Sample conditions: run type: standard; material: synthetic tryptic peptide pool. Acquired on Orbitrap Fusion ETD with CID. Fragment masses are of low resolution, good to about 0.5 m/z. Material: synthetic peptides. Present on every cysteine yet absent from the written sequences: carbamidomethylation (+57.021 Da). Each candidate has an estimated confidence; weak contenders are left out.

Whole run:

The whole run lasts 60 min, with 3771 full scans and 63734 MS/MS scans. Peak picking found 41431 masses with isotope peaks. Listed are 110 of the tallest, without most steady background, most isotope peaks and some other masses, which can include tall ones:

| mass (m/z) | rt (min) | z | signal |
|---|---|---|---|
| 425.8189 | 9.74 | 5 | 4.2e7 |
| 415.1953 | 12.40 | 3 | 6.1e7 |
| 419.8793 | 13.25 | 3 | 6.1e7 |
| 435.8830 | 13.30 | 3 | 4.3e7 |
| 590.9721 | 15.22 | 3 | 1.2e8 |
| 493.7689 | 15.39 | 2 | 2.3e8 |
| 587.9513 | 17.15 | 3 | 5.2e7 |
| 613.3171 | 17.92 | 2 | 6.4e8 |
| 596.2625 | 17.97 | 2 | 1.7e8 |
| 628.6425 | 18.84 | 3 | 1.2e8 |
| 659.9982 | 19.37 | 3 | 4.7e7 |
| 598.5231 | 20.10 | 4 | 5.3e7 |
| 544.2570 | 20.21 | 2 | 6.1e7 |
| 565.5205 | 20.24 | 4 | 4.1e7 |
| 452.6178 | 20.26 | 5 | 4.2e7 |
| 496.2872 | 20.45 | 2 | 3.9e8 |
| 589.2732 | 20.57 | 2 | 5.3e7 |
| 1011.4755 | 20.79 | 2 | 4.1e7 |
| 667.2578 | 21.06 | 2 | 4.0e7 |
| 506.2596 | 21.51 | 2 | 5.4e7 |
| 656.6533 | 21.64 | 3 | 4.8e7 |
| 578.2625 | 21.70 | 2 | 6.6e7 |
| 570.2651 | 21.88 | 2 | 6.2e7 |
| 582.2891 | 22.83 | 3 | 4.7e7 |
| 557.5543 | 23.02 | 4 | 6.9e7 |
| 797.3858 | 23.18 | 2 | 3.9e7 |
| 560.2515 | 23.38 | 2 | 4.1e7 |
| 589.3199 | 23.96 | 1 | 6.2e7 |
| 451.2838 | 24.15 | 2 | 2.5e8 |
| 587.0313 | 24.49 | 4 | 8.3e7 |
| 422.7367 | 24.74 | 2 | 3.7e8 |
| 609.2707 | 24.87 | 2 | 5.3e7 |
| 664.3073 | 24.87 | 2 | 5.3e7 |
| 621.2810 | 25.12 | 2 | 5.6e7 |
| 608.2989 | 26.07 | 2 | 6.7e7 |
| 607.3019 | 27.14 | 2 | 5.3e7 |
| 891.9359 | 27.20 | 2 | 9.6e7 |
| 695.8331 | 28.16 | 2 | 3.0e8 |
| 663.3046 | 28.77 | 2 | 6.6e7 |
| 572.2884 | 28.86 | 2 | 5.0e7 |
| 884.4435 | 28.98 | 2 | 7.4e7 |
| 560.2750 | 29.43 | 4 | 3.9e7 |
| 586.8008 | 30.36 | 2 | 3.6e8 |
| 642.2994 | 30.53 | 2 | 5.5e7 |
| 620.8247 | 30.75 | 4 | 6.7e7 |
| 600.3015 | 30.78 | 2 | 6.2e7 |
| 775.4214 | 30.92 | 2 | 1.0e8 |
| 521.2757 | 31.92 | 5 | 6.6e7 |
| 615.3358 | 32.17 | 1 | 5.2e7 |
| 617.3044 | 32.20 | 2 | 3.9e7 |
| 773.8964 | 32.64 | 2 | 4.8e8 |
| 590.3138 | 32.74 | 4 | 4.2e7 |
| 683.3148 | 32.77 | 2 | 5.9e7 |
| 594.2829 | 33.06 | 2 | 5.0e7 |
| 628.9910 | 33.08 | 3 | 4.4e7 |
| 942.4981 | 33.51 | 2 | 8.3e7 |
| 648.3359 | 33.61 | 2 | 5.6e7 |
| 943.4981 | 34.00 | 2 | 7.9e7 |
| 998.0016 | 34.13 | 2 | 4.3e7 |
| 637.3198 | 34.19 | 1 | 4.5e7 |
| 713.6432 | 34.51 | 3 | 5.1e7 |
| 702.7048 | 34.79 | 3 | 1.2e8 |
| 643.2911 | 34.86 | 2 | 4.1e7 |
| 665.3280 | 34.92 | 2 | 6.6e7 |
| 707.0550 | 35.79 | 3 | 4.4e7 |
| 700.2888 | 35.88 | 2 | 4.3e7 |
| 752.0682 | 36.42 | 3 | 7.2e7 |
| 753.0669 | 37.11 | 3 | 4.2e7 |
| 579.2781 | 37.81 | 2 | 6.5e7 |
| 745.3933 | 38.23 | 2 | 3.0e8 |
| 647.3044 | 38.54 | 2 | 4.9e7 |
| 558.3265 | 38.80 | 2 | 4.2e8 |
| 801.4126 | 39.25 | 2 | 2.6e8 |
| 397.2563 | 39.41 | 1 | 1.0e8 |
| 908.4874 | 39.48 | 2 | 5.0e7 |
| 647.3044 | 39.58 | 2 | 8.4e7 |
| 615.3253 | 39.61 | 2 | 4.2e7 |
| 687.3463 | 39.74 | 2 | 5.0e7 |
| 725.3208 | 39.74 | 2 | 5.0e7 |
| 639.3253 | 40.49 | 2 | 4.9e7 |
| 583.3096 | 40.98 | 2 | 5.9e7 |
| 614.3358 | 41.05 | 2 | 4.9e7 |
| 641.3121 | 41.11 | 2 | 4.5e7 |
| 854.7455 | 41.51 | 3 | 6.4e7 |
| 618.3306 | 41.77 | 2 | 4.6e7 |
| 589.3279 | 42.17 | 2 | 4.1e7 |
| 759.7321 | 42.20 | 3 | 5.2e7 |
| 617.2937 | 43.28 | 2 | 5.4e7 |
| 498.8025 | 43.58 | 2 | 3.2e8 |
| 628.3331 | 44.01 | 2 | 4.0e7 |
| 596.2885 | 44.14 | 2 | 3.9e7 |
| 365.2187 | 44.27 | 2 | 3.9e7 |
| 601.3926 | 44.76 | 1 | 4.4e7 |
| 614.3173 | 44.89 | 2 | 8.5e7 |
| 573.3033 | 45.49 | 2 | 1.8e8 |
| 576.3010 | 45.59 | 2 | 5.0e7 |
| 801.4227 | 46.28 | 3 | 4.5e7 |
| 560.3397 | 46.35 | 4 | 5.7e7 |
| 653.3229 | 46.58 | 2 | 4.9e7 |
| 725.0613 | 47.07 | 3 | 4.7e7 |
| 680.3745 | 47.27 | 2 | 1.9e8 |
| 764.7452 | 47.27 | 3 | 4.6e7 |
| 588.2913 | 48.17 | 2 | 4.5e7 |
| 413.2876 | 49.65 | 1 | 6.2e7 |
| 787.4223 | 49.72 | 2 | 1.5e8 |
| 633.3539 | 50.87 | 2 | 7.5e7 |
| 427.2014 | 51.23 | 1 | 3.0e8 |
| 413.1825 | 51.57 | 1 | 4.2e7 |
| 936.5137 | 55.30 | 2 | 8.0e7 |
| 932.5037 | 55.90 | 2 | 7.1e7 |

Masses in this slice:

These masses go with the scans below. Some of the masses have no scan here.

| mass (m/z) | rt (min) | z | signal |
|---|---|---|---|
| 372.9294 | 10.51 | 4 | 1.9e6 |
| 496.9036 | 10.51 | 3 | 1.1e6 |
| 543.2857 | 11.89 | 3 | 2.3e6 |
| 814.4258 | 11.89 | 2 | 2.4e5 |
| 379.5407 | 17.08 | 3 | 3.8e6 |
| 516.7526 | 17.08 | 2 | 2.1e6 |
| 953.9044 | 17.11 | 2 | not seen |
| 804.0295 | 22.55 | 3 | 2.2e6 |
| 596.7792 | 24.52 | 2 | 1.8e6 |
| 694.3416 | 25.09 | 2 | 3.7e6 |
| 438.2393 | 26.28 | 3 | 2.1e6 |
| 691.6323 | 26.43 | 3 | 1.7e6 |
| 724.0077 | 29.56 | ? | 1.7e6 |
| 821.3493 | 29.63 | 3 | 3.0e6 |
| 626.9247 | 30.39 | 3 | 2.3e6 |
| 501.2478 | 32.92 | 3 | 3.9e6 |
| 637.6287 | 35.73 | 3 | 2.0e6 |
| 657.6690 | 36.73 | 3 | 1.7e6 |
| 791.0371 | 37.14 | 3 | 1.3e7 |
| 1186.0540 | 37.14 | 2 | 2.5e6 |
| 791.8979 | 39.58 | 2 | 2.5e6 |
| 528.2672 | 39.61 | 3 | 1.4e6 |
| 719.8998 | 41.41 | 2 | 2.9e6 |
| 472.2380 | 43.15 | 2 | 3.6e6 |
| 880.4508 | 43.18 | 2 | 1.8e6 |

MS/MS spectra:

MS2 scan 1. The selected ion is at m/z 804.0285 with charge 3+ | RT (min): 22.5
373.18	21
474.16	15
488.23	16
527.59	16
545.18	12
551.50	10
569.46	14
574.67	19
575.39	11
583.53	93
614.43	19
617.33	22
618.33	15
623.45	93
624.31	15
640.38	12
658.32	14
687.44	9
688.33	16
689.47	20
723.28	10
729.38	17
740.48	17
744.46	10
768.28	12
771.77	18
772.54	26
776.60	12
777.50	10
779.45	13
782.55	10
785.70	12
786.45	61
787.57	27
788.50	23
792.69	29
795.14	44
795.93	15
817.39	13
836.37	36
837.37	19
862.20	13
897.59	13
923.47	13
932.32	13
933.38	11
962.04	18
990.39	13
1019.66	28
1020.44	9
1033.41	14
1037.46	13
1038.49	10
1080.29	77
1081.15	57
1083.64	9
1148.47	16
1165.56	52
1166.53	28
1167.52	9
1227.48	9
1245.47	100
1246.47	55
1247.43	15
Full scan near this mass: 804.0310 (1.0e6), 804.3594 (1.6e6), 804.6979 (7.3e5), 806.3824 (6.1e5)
Proposed sequence: ILEHM[Oxidation]PVSNQKPDTDEAEDPE (0.85)
Fragment ions: b10++ (583.53), y11++ (623.45), b5+ (640.38), y13++ or b13-H2O++ (744.46), b14-H2O++ (795.14), b7+ (836.37), b8+ (923.47), b9+ (1037.46), b9+ 13C (1038.49), b19++ or y19-H2O++ (1083.64), b10+ (1165.56), b10+ 13C (1166.53), y11+ (1245.47), y11+ 13C (1246.47)

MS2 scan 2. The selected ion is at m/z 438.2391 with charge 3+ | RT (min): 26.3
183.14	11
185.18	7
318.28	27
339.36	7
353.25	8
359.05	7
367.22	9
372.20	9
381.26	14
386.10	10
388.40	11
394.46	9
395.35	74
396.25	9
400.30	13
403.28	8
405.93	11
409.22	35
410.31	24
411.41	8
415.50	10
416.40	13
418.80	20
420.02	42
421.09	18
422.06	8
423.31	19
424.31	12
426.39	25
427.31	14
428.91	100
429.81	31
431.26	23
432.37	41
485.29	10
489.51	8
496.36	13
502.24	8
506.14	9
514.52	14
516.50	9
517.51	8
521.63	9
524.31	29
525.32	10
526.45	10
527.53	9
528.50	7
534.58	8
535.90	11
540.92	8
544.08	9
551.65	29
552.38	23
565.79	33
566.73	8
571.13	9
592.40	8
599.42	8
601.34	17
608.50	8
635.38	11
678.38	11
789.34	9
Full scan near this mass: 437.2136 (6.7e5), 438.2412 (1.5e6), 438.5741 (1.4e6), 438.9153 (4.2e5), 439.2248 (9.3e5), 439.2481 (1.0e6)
Proposed sequence: PIALEPGPEPHR (0.99)
Fragment ions: a2+ (183.14), b8++ (388.40), b4+ or y7++ (395.35), y3+ (409.22), p-H2O+++ (432.37), y9++ (516.50), b5+ (524.31), b5+ 13C (525.32), y11-H2O++ (599.42), y11++ (608.50), y5+ (635.38), b7+ (678.38), y7+ (789.34)

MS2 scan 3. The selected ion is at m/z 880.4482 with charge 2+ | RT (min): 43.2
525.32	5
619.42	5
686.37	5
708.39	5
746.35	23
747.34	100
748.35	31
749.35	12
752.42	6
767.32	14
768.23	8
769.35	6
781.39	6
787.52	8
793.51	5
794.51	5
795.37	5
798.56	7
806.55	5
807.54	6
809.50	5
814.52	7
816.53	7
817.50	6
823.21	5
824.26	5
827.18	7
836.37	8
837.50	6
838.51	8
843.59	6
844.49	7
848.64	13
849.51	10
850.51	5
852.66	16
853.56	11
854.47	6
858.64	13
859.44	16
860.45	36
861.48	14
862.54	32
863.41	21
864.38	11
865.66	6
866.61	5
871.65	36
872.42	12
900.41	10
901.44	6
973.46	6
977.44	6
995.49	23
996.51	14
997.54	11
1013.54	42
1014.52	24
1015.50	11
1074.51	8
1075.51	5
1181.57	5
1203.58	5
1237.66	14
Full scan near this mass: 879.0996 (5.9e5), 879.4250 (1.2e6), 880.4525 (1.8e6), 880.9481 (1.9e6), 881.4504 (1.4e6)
Proposed sequence: DASIGELTLIPQCSQK (0.90)
Fragment ions: b7+ (686.37), y6+ (747.34), y6+ 13C (748.35), b8+ or y14++ (787.52), y7+ (860.45), y7+ 13C (861.48), p-H2O++ (871.65), b9+ (900.41), b9+ 13C (901.44), y8+ (973.46), b10-H2O+ (995.49), b10-H2O+ 13C (996.51), b10+ (1013.54), b10+ 13C (1014.52), y9+ (1074.51), y9+ 13C (1075.51)

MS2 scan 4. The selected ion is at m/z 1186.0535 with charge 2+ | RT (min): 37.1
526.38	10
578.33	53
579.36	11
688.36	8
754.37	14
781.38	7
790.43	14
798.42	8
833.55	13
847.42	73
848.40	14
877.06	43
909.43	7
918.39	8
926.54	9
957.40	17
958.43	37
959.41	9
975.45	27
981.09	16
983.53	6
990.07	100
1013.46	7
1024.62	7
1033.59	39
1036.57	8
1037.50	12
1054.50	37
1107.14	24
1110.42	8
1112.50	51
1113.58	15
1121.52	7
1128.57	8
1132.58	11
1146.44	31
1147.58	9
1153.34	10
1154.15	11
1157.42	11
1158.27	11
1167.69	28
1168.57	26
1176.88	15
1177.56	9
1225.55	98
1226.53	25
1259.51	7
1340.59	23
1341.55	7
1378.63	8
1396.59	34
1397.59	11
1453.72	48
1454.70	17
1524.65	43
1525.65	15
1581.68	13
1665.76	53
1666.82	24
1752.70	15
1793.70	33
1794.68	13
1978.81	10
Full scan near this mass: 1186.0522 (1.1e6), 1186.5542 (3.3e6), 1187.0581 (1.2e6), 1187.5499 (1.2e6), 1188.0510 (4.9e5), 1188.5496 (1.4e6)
Proposed sequence: SAFSPESPDLDLHQGPDFQGAR (0.99)
Fragment ions: y5+ (578.33), y5+ 13C (579.36), b7-H2O+ (688.36), y7+ (790.43), y15++ (833.55), y8+ (847.42), y8+ 13C (848.40), y16++ (877.06), b9+ (918.39), y9-H2O+ (957.40), y9-NH3+ (958.43), y9-NH3+ 13C (959.41), y9+ (975.45), y18-H2O++ (981.09), y18++ (990.07), b10-H2O+ (1013.46), y19-H2O++ (1024.62), y19++ (1033.59), y20++ (1107.14), y10+ (1112.50), y10+ 13C (1113.58), b11-H2O+ (1128.57), b11+ (1146.44), b11+ 13C (1147.58), p-H2O++ (1176.88), y11+ (1225.55), y11+ 13C (1226.53), b12+ (1259.51), y12+ (1340.59), y12+ 13C (1341.55), b13-H2O+ (1378.63), b13+ (1396.59), b13+ 13C (1397.59), y13+ (1453.72), y13+ 13C (1454.70), b14+ (1524.65), b14+ 13C (1525.65), b15+ (1581.68), y15+ (1665.76), y15+ 13C (1666.82), y16+ (1752.70), b17+ (1793.70), b17+ 13C (1794.68), y18+ (1978.81)

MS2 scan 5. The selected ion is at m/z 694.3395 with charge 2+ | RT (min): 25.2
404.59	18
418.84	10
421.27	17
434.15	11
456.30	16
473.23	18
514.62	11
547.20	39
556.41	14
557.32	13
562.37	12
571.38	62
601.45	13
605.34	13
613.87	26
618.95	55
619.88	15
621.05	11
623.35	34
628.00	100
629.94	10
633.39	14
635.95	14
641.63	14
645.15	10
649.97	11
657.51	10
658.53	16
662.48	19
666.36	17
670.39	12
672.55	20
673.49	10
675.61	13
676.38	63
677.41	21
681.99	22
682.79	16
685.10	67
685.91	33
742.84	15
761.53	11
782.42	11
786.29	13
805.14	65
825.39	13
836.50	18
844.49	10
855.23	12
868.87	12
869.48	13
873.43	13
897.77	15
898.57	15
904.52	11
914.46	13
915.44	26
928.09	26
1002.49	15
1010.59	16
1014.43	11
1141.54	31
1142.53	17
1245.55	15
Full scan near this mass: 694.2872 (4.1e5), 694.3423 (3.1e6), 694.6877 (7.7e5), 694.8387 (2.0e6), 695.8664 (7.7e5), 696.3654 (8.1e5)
Proposed sequence: AADKSPESQNLID (0.99)
Fragment ions: b5-NH3+ or y4-H2O+ (456.30), b5+ (473.23), b11++ (571.38), y11++ (623.35), b12++ (628.00), p-H2O++ (685.10), b8+ (786.29), b9+ (914.46), y8+ (915.44), y9+ (1002.49), b11+ (1141.54), b11+ 13C (1142.53), y11+ (1245.55)

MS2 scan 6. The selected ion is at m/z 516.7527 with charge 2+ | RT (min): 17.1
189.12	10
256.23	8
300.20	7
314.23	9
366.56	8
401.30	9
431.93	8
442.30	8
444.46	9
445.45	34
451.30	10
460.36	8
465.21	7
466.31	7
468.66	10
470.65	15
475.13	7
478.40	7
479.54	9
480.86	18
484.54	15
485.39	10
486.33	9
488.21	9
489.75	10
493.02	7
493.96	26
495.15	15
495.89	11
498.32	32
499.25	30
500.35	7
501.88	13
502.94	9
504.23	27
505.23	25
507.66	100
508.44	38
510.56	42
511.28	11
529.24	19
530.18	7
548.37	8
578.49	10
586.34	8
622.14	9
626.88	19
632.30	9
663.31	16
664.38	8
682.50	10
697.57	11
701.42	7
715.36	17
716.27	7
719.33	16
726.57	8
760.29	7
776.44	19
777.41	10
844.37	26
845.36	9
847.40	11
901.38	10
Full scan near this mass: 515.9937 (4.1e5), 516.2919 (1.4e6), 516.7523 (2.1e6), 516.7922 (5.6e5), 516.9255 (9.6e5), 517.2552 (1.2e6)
Proposed sequence: GKGASQGEEGL (0.99)
Fragment ions: y2+ (189.12), y3-H2O+ (300.20), b4+ (314.23), b5+ (401.30), y10++ (488.21), y5+ (504.23), p-H2O++ (507.66), b6-H2O+ (511.28), b6+ (529.24), b6+ 13C (530.18), b7+ (586.34), y6+ (632.30), y7-H2O+ (701.42), b8+ (715.36), b8+ 13C (716.27), y7+ (719.33), b9+ (844.37), b9+ 13C (845.36), y9+ (847.40), b10+ (901.38)

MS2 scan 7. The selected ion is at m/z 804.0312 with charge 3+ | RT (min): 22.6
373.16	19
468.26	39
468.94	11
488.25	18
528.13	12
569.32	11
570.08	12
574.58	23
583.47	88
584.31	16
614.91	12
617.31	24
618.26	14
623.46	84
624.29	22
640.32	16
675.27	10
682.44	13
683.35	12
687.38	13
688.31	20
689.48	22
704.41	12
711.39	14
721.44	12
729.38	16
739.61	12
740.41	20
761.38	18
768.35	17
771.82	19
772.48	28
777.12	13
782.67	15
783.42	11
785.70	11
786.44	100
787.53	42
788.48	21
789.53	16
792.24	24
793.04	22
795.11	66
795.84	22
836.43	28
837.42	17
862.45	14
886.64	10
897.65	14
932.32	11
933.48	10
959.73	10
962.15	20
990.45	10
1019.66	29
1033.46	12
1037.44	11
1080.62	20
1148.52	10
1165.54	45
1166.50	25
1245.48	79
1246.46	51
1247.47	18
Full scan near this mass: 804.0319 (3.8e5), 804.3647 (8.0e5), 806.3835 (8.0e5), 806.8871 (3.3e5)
Same precursor as scan 1 and at about the same time. Recurring here: that scan's b5+, b7+, b9+, b10+, b10++, y11+ and y11++.
Proposed sequence: ILEHM[Oxidation]PVSNQKPDTDEAEDPE (0.80)
Fragment ions: b10++ (583.47), y11++ (623.46), b5+ (640.32), b14-H2O++ (795.11), b7+ (836.43), y17++ (959.73), b9+ (1037.44), b10+ (1165.54), b10+ 13C (1166.50), y11+ (1245.48), y11+ 13C (1246.46)

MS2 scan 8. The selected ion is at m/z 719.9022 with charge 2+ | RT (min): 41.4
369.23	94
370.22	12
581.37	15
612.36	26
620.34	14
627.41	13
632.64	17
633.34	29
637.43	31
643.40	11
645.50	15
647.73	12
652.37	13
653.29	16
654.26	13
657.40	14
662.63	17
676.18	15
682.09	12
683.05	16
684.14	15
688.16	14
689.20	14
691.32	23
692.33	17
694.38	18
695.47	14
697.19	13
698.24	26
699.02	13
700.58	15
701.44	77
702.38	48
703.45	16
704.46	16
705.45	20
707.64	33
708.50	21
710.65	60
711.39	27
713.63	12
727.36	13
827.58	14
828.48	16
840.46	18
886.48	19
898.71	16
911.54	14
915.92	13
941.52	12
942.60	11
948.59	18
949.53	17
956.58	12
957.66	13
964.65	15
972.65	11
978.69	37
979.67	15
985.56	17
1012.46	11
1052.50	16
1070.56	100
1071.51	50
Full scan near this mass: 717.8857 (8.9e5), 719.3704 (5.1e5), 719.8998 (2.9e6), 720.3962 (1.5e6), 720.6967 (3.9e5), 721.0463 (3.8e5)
Proposed sequence: TLVLTALDGGEPPR (0.99)
Fragment ions: y3+ (369.23), y3+ 13C (370.22), b6-H2O+ (581.37), y6+ (612.36), b7-H2O+ (694.38), p-H2O++ (710.65), y7+ (727.36), b8+ (827.58), y8+ (840.46), y9+ (911.54), b10+ (941.52), y10+ (1012.46), b11-H2O+ (1052.50), b11+ (1070.56), b11+ 13C (1071.51)

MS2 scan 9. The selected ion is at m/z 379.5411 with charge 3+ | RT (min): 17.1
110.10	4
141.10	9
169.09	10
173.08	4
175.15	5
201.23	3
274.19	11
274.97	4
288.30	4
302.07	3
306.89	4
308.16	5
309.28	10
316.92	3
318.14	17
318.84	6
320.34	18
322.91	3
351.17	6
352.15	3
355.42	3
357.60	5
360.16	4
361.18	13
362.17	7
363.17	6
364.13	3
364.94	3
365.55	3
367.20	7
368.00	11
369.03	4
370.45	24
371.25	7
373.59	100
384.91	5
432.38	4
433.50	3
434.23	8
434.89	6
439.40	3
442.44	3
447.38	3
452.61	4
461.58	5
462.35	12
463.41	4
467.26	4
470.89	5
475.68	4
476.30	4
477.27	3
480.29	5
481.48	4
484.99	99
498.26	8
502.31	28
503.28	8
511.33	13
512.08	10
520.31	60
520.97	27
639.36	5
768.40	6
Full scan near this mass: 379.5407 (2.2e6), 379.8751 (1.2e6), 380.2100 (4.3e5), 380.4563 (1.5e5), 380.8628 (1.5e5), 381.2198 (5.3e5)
Proposed sequence: PATVEHEVVR (0.99)
Fragment ions: immonium H (110.10), a2+ (141.10), b2+ (169.09), y1+ (175.15), y2+ (274.19), b6-H2O++ (309.28), b6++ (318.14), y5++ (320.34), b4-H2O+ (351.17), p-H2O+++ (373.59), y6++ (384.91), y7++ (434.23), b5-H2O+ (480.29), y8++ (484.99), b5+ (498.26), y4+ (502.31), y4+ 13C (503.28), y9-H2O++ (511.33), y9++ (520.31), y5+ (639.36), y6+ (768.40)

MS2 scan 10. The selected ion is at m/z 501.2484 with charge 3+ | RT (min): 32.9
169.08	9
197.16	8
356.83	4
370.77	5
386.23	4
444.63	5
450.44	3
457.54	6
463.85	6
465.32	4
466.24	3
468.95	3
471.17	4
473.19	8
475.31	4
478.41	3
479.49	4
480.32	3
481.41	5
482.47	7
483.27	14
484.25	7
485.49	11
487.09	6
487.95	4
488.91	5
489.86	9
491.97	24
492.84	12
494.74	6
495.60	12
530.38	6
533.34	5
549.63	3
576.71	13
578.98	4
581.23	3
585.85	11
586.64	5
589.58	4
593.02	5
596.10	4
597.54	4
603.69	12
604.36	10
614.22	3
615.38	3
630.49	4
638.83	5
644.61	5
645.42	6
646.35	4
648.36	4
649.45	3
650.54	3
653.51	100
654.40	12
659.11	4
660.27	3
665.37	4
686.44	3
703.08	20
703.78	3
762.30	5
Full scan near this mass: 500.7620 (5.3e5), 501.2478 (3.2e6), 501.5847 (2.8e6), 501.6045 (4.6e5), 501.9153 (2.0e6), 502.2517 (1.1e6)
Proposed sequence: PVVFCHNDLLCK (0.99)
Fragment ions: a2+ (169.08), b2+ (197.16), b8++ (485.49), p-H2O+++ (495.60), y4+ (533.34), y9++ (603.69), y5+ (648.36), y10++ (653.51), y11++ (703.08), y6+ (762.30)

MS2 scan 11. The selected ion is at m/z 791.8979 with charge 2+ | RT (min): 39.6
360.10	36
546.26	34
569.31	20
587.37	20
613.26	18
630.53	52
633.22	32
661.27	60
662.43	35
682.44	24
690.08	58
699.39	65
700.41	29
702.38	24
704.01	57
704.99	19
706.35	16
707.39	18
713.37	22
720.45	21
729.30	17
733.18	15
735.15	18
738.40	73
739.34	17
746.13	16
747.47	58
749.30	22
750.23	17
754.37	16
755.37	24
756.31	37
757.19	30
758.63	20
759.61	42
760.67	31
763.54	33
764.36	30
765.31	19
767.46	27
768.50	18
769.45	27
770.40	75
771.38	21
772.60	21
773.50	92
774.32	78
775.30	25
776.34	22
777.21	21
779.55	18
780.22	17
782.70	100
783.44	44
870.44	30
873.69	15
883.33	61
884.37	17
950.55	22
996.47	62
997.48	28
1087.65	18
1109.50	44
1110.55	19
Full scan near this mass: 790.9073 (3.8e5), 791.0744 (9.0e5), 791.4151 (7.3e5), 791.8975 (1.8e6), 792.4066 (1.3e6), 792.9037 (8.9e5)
Proposed sequence: SGDTLLLLHHGDFSA (0.99)
Fragment ions: b6-H2O+ (569.31), b6+ (587.37), b12++ (630.53), y6+ (633.22), b13++ (704.01), b14++ (747.47), y7+ (770.40), y7+ 13C (771.38), p-H2O++ (782.70), y8+ (883.33), y8+ 13C (884.37), b9+ (950.55), y9+ (996.47), y9+ 13C (997.48), b10+ (1087.65), y10+ (1109.50), y10+ 13C (1110.55)

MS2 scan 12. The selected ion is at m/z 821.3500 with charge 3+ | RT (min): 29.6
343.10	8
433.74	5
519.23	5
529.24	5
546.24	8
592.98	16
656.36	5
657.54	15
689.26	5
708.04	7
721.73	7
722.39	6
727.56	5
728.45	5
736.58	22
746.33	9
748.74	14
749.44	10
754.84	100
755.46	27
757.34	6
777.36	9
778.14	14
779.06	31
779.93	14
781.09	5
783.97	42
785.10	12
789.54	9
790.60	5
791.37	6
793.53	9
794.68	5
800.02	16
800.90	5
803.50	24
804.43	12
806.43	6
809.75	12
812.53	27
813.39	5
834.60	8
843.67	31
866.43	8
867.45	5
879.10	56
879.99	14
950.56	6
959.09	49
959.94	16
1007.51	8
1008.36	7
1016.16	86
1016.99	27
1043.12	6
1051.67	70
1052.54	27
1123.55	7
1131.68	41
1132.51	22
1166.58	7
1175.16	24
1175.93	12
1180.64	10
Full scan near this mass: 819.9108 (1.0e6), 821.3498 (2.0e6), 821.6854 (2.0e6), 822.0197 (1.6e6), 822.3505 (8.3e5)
Proposed sequence: ISCANCAENEEGCTPLHLACR (0.99)
Fragment ions: b3-H2O+ (343.10), y7++ (433.74), y4+ (519.23), b5-NH3+ (529.24), b5+ (546.24), y10++ (592.98), y5+ (656.36), y11++ (657.54), b6-NH3+ (689.26), y12++ (721.73), b13++ or y19-H2O+++ (748.74), y19+++ (754.84), b7+ (777.36), y13++ (779.06), y20+++ (783.97), y14-H2O++ (834.60), y14++ (843.67), y7+ (866.43), y7+ 13C (867.45), y15++ (879.10), y16++ (959.09), y17++ (1016.16), y18++ (1051.67), y19++ (1131.68), y20++ (1175.16)

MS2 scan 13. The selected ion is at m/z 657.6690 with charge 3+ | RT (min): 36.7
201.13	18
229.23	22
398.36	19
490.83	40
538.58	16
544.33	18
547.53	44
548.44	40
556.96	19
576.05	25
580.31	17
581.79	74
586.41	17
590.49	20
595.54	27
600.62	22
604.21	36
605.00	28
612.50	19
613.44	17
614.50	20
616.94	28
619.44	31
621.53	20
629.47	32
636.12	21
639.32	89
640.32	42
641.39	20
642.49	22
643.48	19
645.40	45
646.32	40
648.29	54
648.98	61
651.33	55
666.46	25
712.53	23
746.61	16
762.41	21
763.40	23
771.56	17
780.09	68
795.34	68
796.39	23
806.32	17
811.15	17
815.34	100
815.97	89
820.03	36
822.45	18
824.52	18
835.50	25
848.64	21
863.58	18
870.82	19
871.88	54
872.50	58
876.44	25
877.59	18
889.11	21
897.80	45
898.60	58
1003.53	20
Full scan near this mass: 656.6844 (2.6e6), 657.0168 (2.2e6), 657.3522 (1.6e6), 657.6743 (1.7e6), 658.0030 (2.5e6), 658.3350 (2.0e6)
Proposed sequence: DLIANIVHDGKPSEGSYR (0.99)
Fragment ions: a2+ (201.13), b2+ (229.23), y7++ (398.36), y9++ (490.83), y16+++ (581.79), y11++ (616.94), y17+++ (619.44), y12++ (666.46), y14++ (780.09), y7+ (795.34), y7+ 13C (796.39), y15++ (815.34), y16++ (871.88), b8+ (876.44), b8+ 13C (877.59)

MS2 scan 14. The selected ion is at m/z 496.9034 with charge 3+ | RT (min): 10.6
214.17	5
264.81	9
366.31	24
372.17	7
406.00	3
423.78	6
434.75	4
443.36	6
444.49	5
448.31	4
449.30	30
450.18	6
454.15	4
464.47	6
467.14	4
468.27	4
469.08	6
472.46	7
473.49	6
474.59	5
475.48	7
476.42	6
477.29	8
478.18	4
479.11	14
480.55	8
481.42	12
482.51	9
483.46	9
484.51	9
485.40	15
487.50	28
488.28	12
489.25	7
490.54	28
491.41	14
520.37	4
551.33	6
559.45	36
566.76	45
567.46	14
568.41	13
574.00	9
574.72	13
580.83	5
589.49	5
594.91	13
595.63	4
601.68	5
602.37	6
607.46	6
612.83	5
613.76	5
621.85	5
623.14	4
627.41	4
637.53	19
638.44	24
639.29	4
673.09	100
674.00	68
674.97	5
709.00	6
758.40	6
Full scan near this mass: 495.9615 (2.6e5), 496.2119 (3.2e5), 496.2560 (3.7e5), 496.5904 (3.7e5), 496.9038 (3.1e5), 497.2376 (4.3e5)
Proposed sequence: AAASAGVDDPHQHGR (0.99)
Fragment ions: b7++ (264.81), y6++ (366.31), b5+ (372.17), y7++ (423.78), y8++ (481.42), y10++ (559.45), y11++ (594.91), y12++ (638.44), b9+ (758.40)

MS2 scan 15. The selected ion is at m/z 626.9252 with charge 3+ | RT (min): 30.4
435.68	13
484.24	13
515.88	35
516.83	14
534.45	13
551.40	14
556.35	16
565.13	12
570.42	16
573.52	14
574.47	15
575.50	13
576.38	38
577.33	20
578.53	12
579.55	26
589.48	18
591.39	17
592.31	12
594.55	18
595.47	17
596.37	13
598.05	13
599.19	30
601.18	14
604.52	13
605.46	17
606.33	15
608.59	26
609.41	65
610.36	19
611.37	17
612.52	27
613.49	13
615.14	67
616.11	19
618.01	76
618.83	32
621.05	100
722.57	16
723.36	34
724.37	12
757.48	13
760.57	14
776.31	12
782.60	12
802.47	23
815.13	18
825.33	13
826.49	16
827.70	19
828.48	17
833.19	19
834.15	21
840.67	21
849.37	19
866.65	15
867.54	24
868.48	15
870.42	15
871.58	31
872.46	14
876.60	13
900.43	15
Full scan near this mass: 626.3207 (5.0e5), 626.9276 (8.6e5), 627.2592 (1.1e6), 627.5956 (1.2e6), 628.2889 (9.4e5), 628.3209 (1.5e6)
Proposed sequence: HSVCYSDCFFYHEK (0.99)
Fragment ions: b4+ (484.24), y7++ (515.88), y8++ (573.52), y4+ (576.38), p-H2O+++ (621.05), y5+ (723.36), y5+ 13C (724.37), b12++ (802.47), b7+ (849.37), y6+ (870.42), y13++ (871.58)

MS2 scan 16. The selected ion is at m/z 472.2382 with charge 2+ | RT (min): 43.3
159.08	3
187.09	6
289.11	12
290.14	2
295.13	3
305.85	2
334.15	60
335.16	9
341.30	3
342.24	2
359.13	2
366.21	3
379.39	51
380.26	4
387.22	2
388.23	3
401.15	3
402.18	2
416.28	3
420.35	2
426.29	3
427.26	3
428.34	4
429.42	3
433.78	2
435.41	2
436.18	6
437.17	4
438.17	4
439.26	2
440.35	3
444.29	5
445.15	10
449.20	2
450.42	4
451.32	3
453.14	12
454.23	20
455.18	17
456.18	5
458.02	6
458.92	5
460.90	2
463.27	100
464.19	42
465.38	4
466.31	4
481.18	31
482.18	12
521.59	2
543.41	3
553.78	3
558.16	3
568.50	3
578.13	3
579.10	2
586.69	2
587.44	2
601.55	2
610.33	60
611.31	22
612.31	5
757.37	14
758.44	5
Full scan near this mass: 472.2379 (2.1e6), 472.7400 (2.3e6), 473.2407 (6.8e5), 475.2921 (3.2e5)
Proposed sequence: DAFFPPLH (0.99)
Fragment ions: a2+ (159.08), b2+ (187.09), b3+ (334.15), y3+ (366.21), y6++ (379.39), a4+ (453.14), b4+ (481.18), b4+ 13C (482.18), y5+ (610.33), y5+ 13C (611.31), y6+ (757.37), y6+ 13C (758.44)

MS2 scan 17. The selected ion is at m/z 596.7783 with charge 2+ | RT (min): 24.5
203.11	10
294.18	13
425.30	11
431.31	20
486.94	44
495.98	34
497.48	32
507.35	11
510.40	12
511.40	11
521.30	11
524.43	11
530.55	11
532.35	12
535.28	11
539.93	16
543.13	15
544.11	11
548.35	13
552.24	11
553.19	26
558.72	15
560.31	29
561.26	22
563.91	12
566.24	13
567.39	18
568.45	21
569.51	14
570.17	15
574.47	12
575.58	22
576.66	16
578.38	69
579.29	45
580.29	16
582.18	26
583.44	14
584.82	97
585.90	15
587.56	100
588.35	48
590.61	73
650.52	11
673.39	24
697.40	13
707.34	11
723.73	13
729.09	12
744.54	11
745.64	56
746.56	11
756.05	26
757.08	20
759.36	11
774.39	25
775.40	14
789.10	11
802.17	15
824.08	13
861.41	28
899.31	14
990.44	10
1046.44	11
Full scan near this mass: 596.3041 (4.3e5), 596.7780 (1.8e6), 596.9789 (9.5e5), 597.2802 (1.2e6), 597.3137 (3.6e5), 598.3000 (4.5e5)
Proposed sequence: SDESTLEHFK (0.99)
Fragment ions: b2+ (203.11), y2+ (294.18), y3+ (431.31), y8-H2O++ (486.94), y8++ (495.98), y4+ (560.31), p-H2O++ (587.56), y5+ (673.39), y6+ (774.39), y6+ 13C (775.40), y7+ (861.41), b8+ (899.31), y8+ (990.44), b9+ (1046.44)

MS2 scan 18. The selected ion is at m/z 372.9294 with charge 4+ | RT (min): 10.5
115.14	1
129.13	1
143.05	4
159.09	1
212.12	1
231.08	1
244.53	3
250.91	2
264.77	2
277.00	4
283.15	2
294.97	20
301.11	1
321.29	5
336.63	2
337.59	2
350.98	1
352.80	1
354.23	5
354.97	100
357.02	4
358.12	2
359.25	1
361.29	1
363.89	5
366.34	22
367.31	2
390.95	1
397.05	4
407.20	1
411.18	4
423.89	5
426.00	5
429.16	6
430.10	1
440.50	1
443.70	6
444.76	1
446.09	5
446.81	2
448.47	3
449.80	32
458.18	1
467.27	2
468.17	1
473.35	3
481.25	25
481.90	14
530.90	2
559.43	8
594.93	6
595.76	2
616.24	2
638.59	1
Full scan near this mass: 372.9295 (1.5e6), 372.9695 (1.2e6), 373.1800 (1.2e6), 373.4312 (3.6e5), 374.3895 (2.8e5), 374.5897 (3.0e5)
Same neutral mass as scan 14, in a different charge state and at about the same time. The peaks in common include scan 14's y6++, y7++, y8++, y10++ and y11++.
Proposed sequence: AAASAGVDDPHQHGR (0.99)
Fragment ions: b2+ (143.05), y6++ (366.34), b6-H2O+ (411.18), y7++ (423.89), b6+ (429.16), b6+ 13C (430.10), y13+++ (449.80), y8++ (481.25), y9++ (530.90), y10++ (559.43), y11++ (594.93)

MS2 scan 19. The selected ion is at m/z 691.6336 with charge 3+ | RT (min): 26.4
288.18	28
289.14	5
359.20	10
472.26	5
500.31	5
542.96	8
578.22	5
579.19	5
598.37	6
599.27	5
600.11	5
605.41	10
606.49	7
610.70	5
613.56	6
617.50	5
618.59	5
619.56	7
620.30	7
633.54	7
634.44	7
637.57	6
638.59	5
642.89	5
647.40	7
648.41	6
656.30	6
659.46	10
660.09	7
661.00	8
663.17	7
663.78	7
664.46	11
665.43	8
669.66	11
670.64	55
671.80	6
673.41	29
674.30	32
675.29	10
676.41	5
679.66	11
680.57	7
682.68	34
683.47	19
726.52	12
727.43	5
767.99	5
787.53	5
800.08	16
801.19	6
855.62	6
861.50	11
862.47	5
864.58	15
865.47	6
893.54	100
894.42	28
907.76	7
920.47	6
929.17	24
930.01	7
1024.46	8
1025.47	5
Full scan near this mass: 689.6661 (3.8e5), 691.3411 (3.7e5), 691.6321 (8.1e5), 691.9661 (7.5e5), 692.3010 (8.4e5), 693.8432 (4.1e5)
Proposed sequence: SEEEFIEHCQM[Oxidation]HPDLR (0.50); alternatively SEEEFLEHCQM[Oxidation]HPDLR (0.50)
The sequence fits with Ile and with Leu.
Fragment ions under the best match: y2+ (288.18), y4+ (500.31), y9++ (605.41), y10-H2O++ (661.00), y10++ (669.66), y11++ (726.52), y12++ (800.08), y13++ (864.58), b14++ (893.54), y14++ (929.17)

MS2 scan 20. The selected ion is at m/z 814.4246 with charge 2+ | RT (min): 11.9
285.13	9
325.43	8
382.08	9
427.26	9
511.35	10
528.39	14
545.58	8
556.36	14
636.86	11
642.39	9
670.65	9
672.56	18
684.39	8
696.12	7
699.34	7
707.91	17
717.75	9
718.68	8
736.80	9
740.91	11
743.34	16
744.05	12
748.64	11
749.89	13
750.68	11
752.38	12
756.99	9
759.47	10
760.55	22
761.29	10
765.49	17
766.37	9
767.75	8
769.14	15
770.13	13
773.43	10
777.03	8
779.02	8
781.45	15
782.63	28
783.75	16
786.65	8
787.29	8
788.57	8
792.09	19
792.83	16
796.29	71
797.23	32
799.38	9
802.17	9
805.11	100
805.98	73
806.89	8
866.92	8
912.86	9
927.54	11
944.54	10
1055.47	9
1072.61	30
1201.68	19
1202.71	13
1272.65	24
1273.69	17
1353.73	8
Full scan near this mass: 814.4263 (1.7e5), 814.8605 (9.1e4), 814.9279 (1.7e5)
Proposed sequence: AAAAAAEQQSSNGPVKK (0.99)
Fragment ions: b4+ (285.13), b6+ (427.26), y5-NH3+ (511.35), y5+ (528.39), b7+ (556.36), y12++ (636.86), y6+ (642.39), y13++ (672.56), b8+ (684.39), y14++ (707.91), y16++ (779.02), p-H2O++ (805.11), y9-NH3+ (927.54), y9+ (944.54), y10+ (1072.61), y11+ (1201.68), y11+ 13C (1202.71), y12+ (1272.65), y12+ 13C (1273.69), b15+ (1353.73)

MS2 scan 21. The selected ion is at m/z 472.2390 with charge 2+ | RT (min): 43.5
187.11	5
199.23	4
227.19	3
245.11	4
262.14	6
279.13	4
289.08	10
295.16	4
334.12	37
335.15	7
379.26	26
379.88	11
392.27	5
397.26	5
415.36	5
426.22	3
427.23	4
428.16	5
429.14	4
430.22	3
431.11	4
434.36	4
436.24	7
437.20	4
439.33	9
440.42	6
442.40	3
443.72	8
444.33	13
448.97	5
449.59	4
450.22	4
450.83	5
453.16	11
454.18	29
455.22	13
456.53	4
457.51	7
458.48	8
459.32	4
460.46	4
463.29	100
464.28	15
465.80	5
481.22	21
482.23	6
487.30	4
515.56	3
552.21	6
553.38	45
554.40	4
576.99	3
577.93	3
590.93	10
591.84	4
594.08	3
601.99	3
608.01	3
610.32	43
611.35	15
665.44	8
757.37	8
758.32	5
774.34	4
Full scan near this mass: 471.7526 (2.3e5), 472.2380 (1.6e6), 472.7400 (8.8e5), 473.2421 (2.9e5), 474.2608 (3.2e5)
The same precursor as scan 16 and at about the same time. The peaks in common include that scan's b2+, b3+, b4+, y5+, y6+ and y6++.
Proposed sequence: DAFFPPLH (0.99)
Fragment ions: b2+ (187.11), b3+ (334.12), y6++ (379.26), a4+ (453.16), b4+ (481.22), b4+ 13C (482.23), y5+ (610.32), y5+ 13C (611.35), y6+ (757.37), y6+ 13C (758.32)

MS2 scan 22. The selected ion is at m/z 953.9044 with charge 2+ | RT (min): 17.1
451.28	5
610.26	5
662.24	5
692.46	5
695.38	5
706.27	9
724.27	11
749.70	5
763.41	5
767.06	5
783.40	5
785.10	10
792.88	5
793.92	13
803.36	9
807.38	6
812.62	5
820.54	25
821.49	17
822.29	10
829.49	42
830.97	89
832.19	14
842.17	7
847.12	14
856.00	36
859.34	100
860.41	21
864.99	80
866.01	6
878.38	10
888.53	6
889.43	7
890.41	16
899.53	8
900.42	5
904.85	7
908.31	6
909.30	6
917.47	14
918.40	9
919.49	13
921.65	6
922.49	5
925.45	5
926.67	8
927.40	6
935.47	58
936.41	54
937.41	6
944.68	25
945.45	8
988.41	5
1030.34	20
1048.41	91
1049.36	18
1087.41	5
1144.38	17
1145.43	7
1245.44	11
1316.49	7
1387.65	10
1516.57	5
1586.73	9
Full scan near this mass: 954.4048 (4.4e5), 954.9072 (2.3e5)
Proposed sequence: GSYGSTAHASEPGGQQAAAC (0.90)
Fragment ions: b17++ (793.92), b18++ (829.49), y9+ (859.34), y9+ 13C (860.41), b19++ (864.99), b10+ (919.49), y19++ (925.45), p-H2O++ (944.68), y10+ (988.41), b11-H2O+ (1030.34), b11+ (1048.41), b11+ 13C (1049.36), b15+ (1387.65), b17+ (1586.73)

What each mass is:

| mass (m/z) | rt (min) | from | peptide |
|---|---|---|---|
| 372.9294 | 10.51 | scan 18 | AAASAGVDDPHQHGR |
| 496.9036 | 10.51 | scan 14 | AAASAGVDDPHQHGR |
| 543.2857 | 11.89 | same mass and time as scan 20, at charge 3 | AAAAAAEQQSSNGPVKK |
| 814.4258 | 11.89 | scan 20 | AAAAAAEQQSSNGPVKK |
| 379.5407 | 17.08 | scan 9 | PATVEHEVVR |
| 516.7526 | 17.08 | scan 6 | GKGASQGEEGL |
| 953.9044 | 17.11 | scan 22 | GSYGSTAHASEPGGQQAAAC |
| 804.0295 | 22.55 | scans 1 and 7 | ILEHM[Oxidation]PVSNQKPDTDEAEDPE |
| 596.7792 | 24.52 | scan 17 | SDESTLEHFK |
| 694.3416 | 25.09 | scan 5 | AADKSPESQNLID |
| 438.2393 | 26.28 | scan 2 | PIALEPGPEPHR |
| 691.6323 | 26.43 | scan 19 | SEEEFIEHCQM[Oxidation]HPDLR (I or L uncertain) |
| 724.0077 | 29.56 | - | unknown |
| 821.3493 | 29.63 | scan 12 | ISCANCAENEEGCTPLHLACR |
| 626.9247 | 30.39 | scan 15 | HSVCYSDCFFYHEK |
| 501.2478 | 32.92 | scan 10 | PVVFCHNDLLCK |
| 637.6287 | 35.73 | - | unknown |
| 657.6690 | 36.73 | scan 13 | DLIANIVHDGKPSEGSYR |
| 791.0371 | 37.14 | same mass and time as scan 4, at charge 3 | SAFSPESPDLDLHQGPDFQGAR |
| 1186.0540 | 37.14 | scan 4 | SAFSPESPDLDLHQGPDFQGAR |
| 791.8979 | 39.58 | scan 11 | SGDTLLLLHHGDFSA |
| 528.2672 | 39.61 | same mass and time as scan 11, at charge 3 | SGDTLLLLHHGDFSA |
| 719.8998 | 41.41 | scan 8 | TLVLTALDGGEPPR |
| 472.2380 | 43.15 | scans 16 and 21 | DAFFPPLH |
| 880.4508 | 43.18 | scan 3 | DASIGELTLIPQCSQK |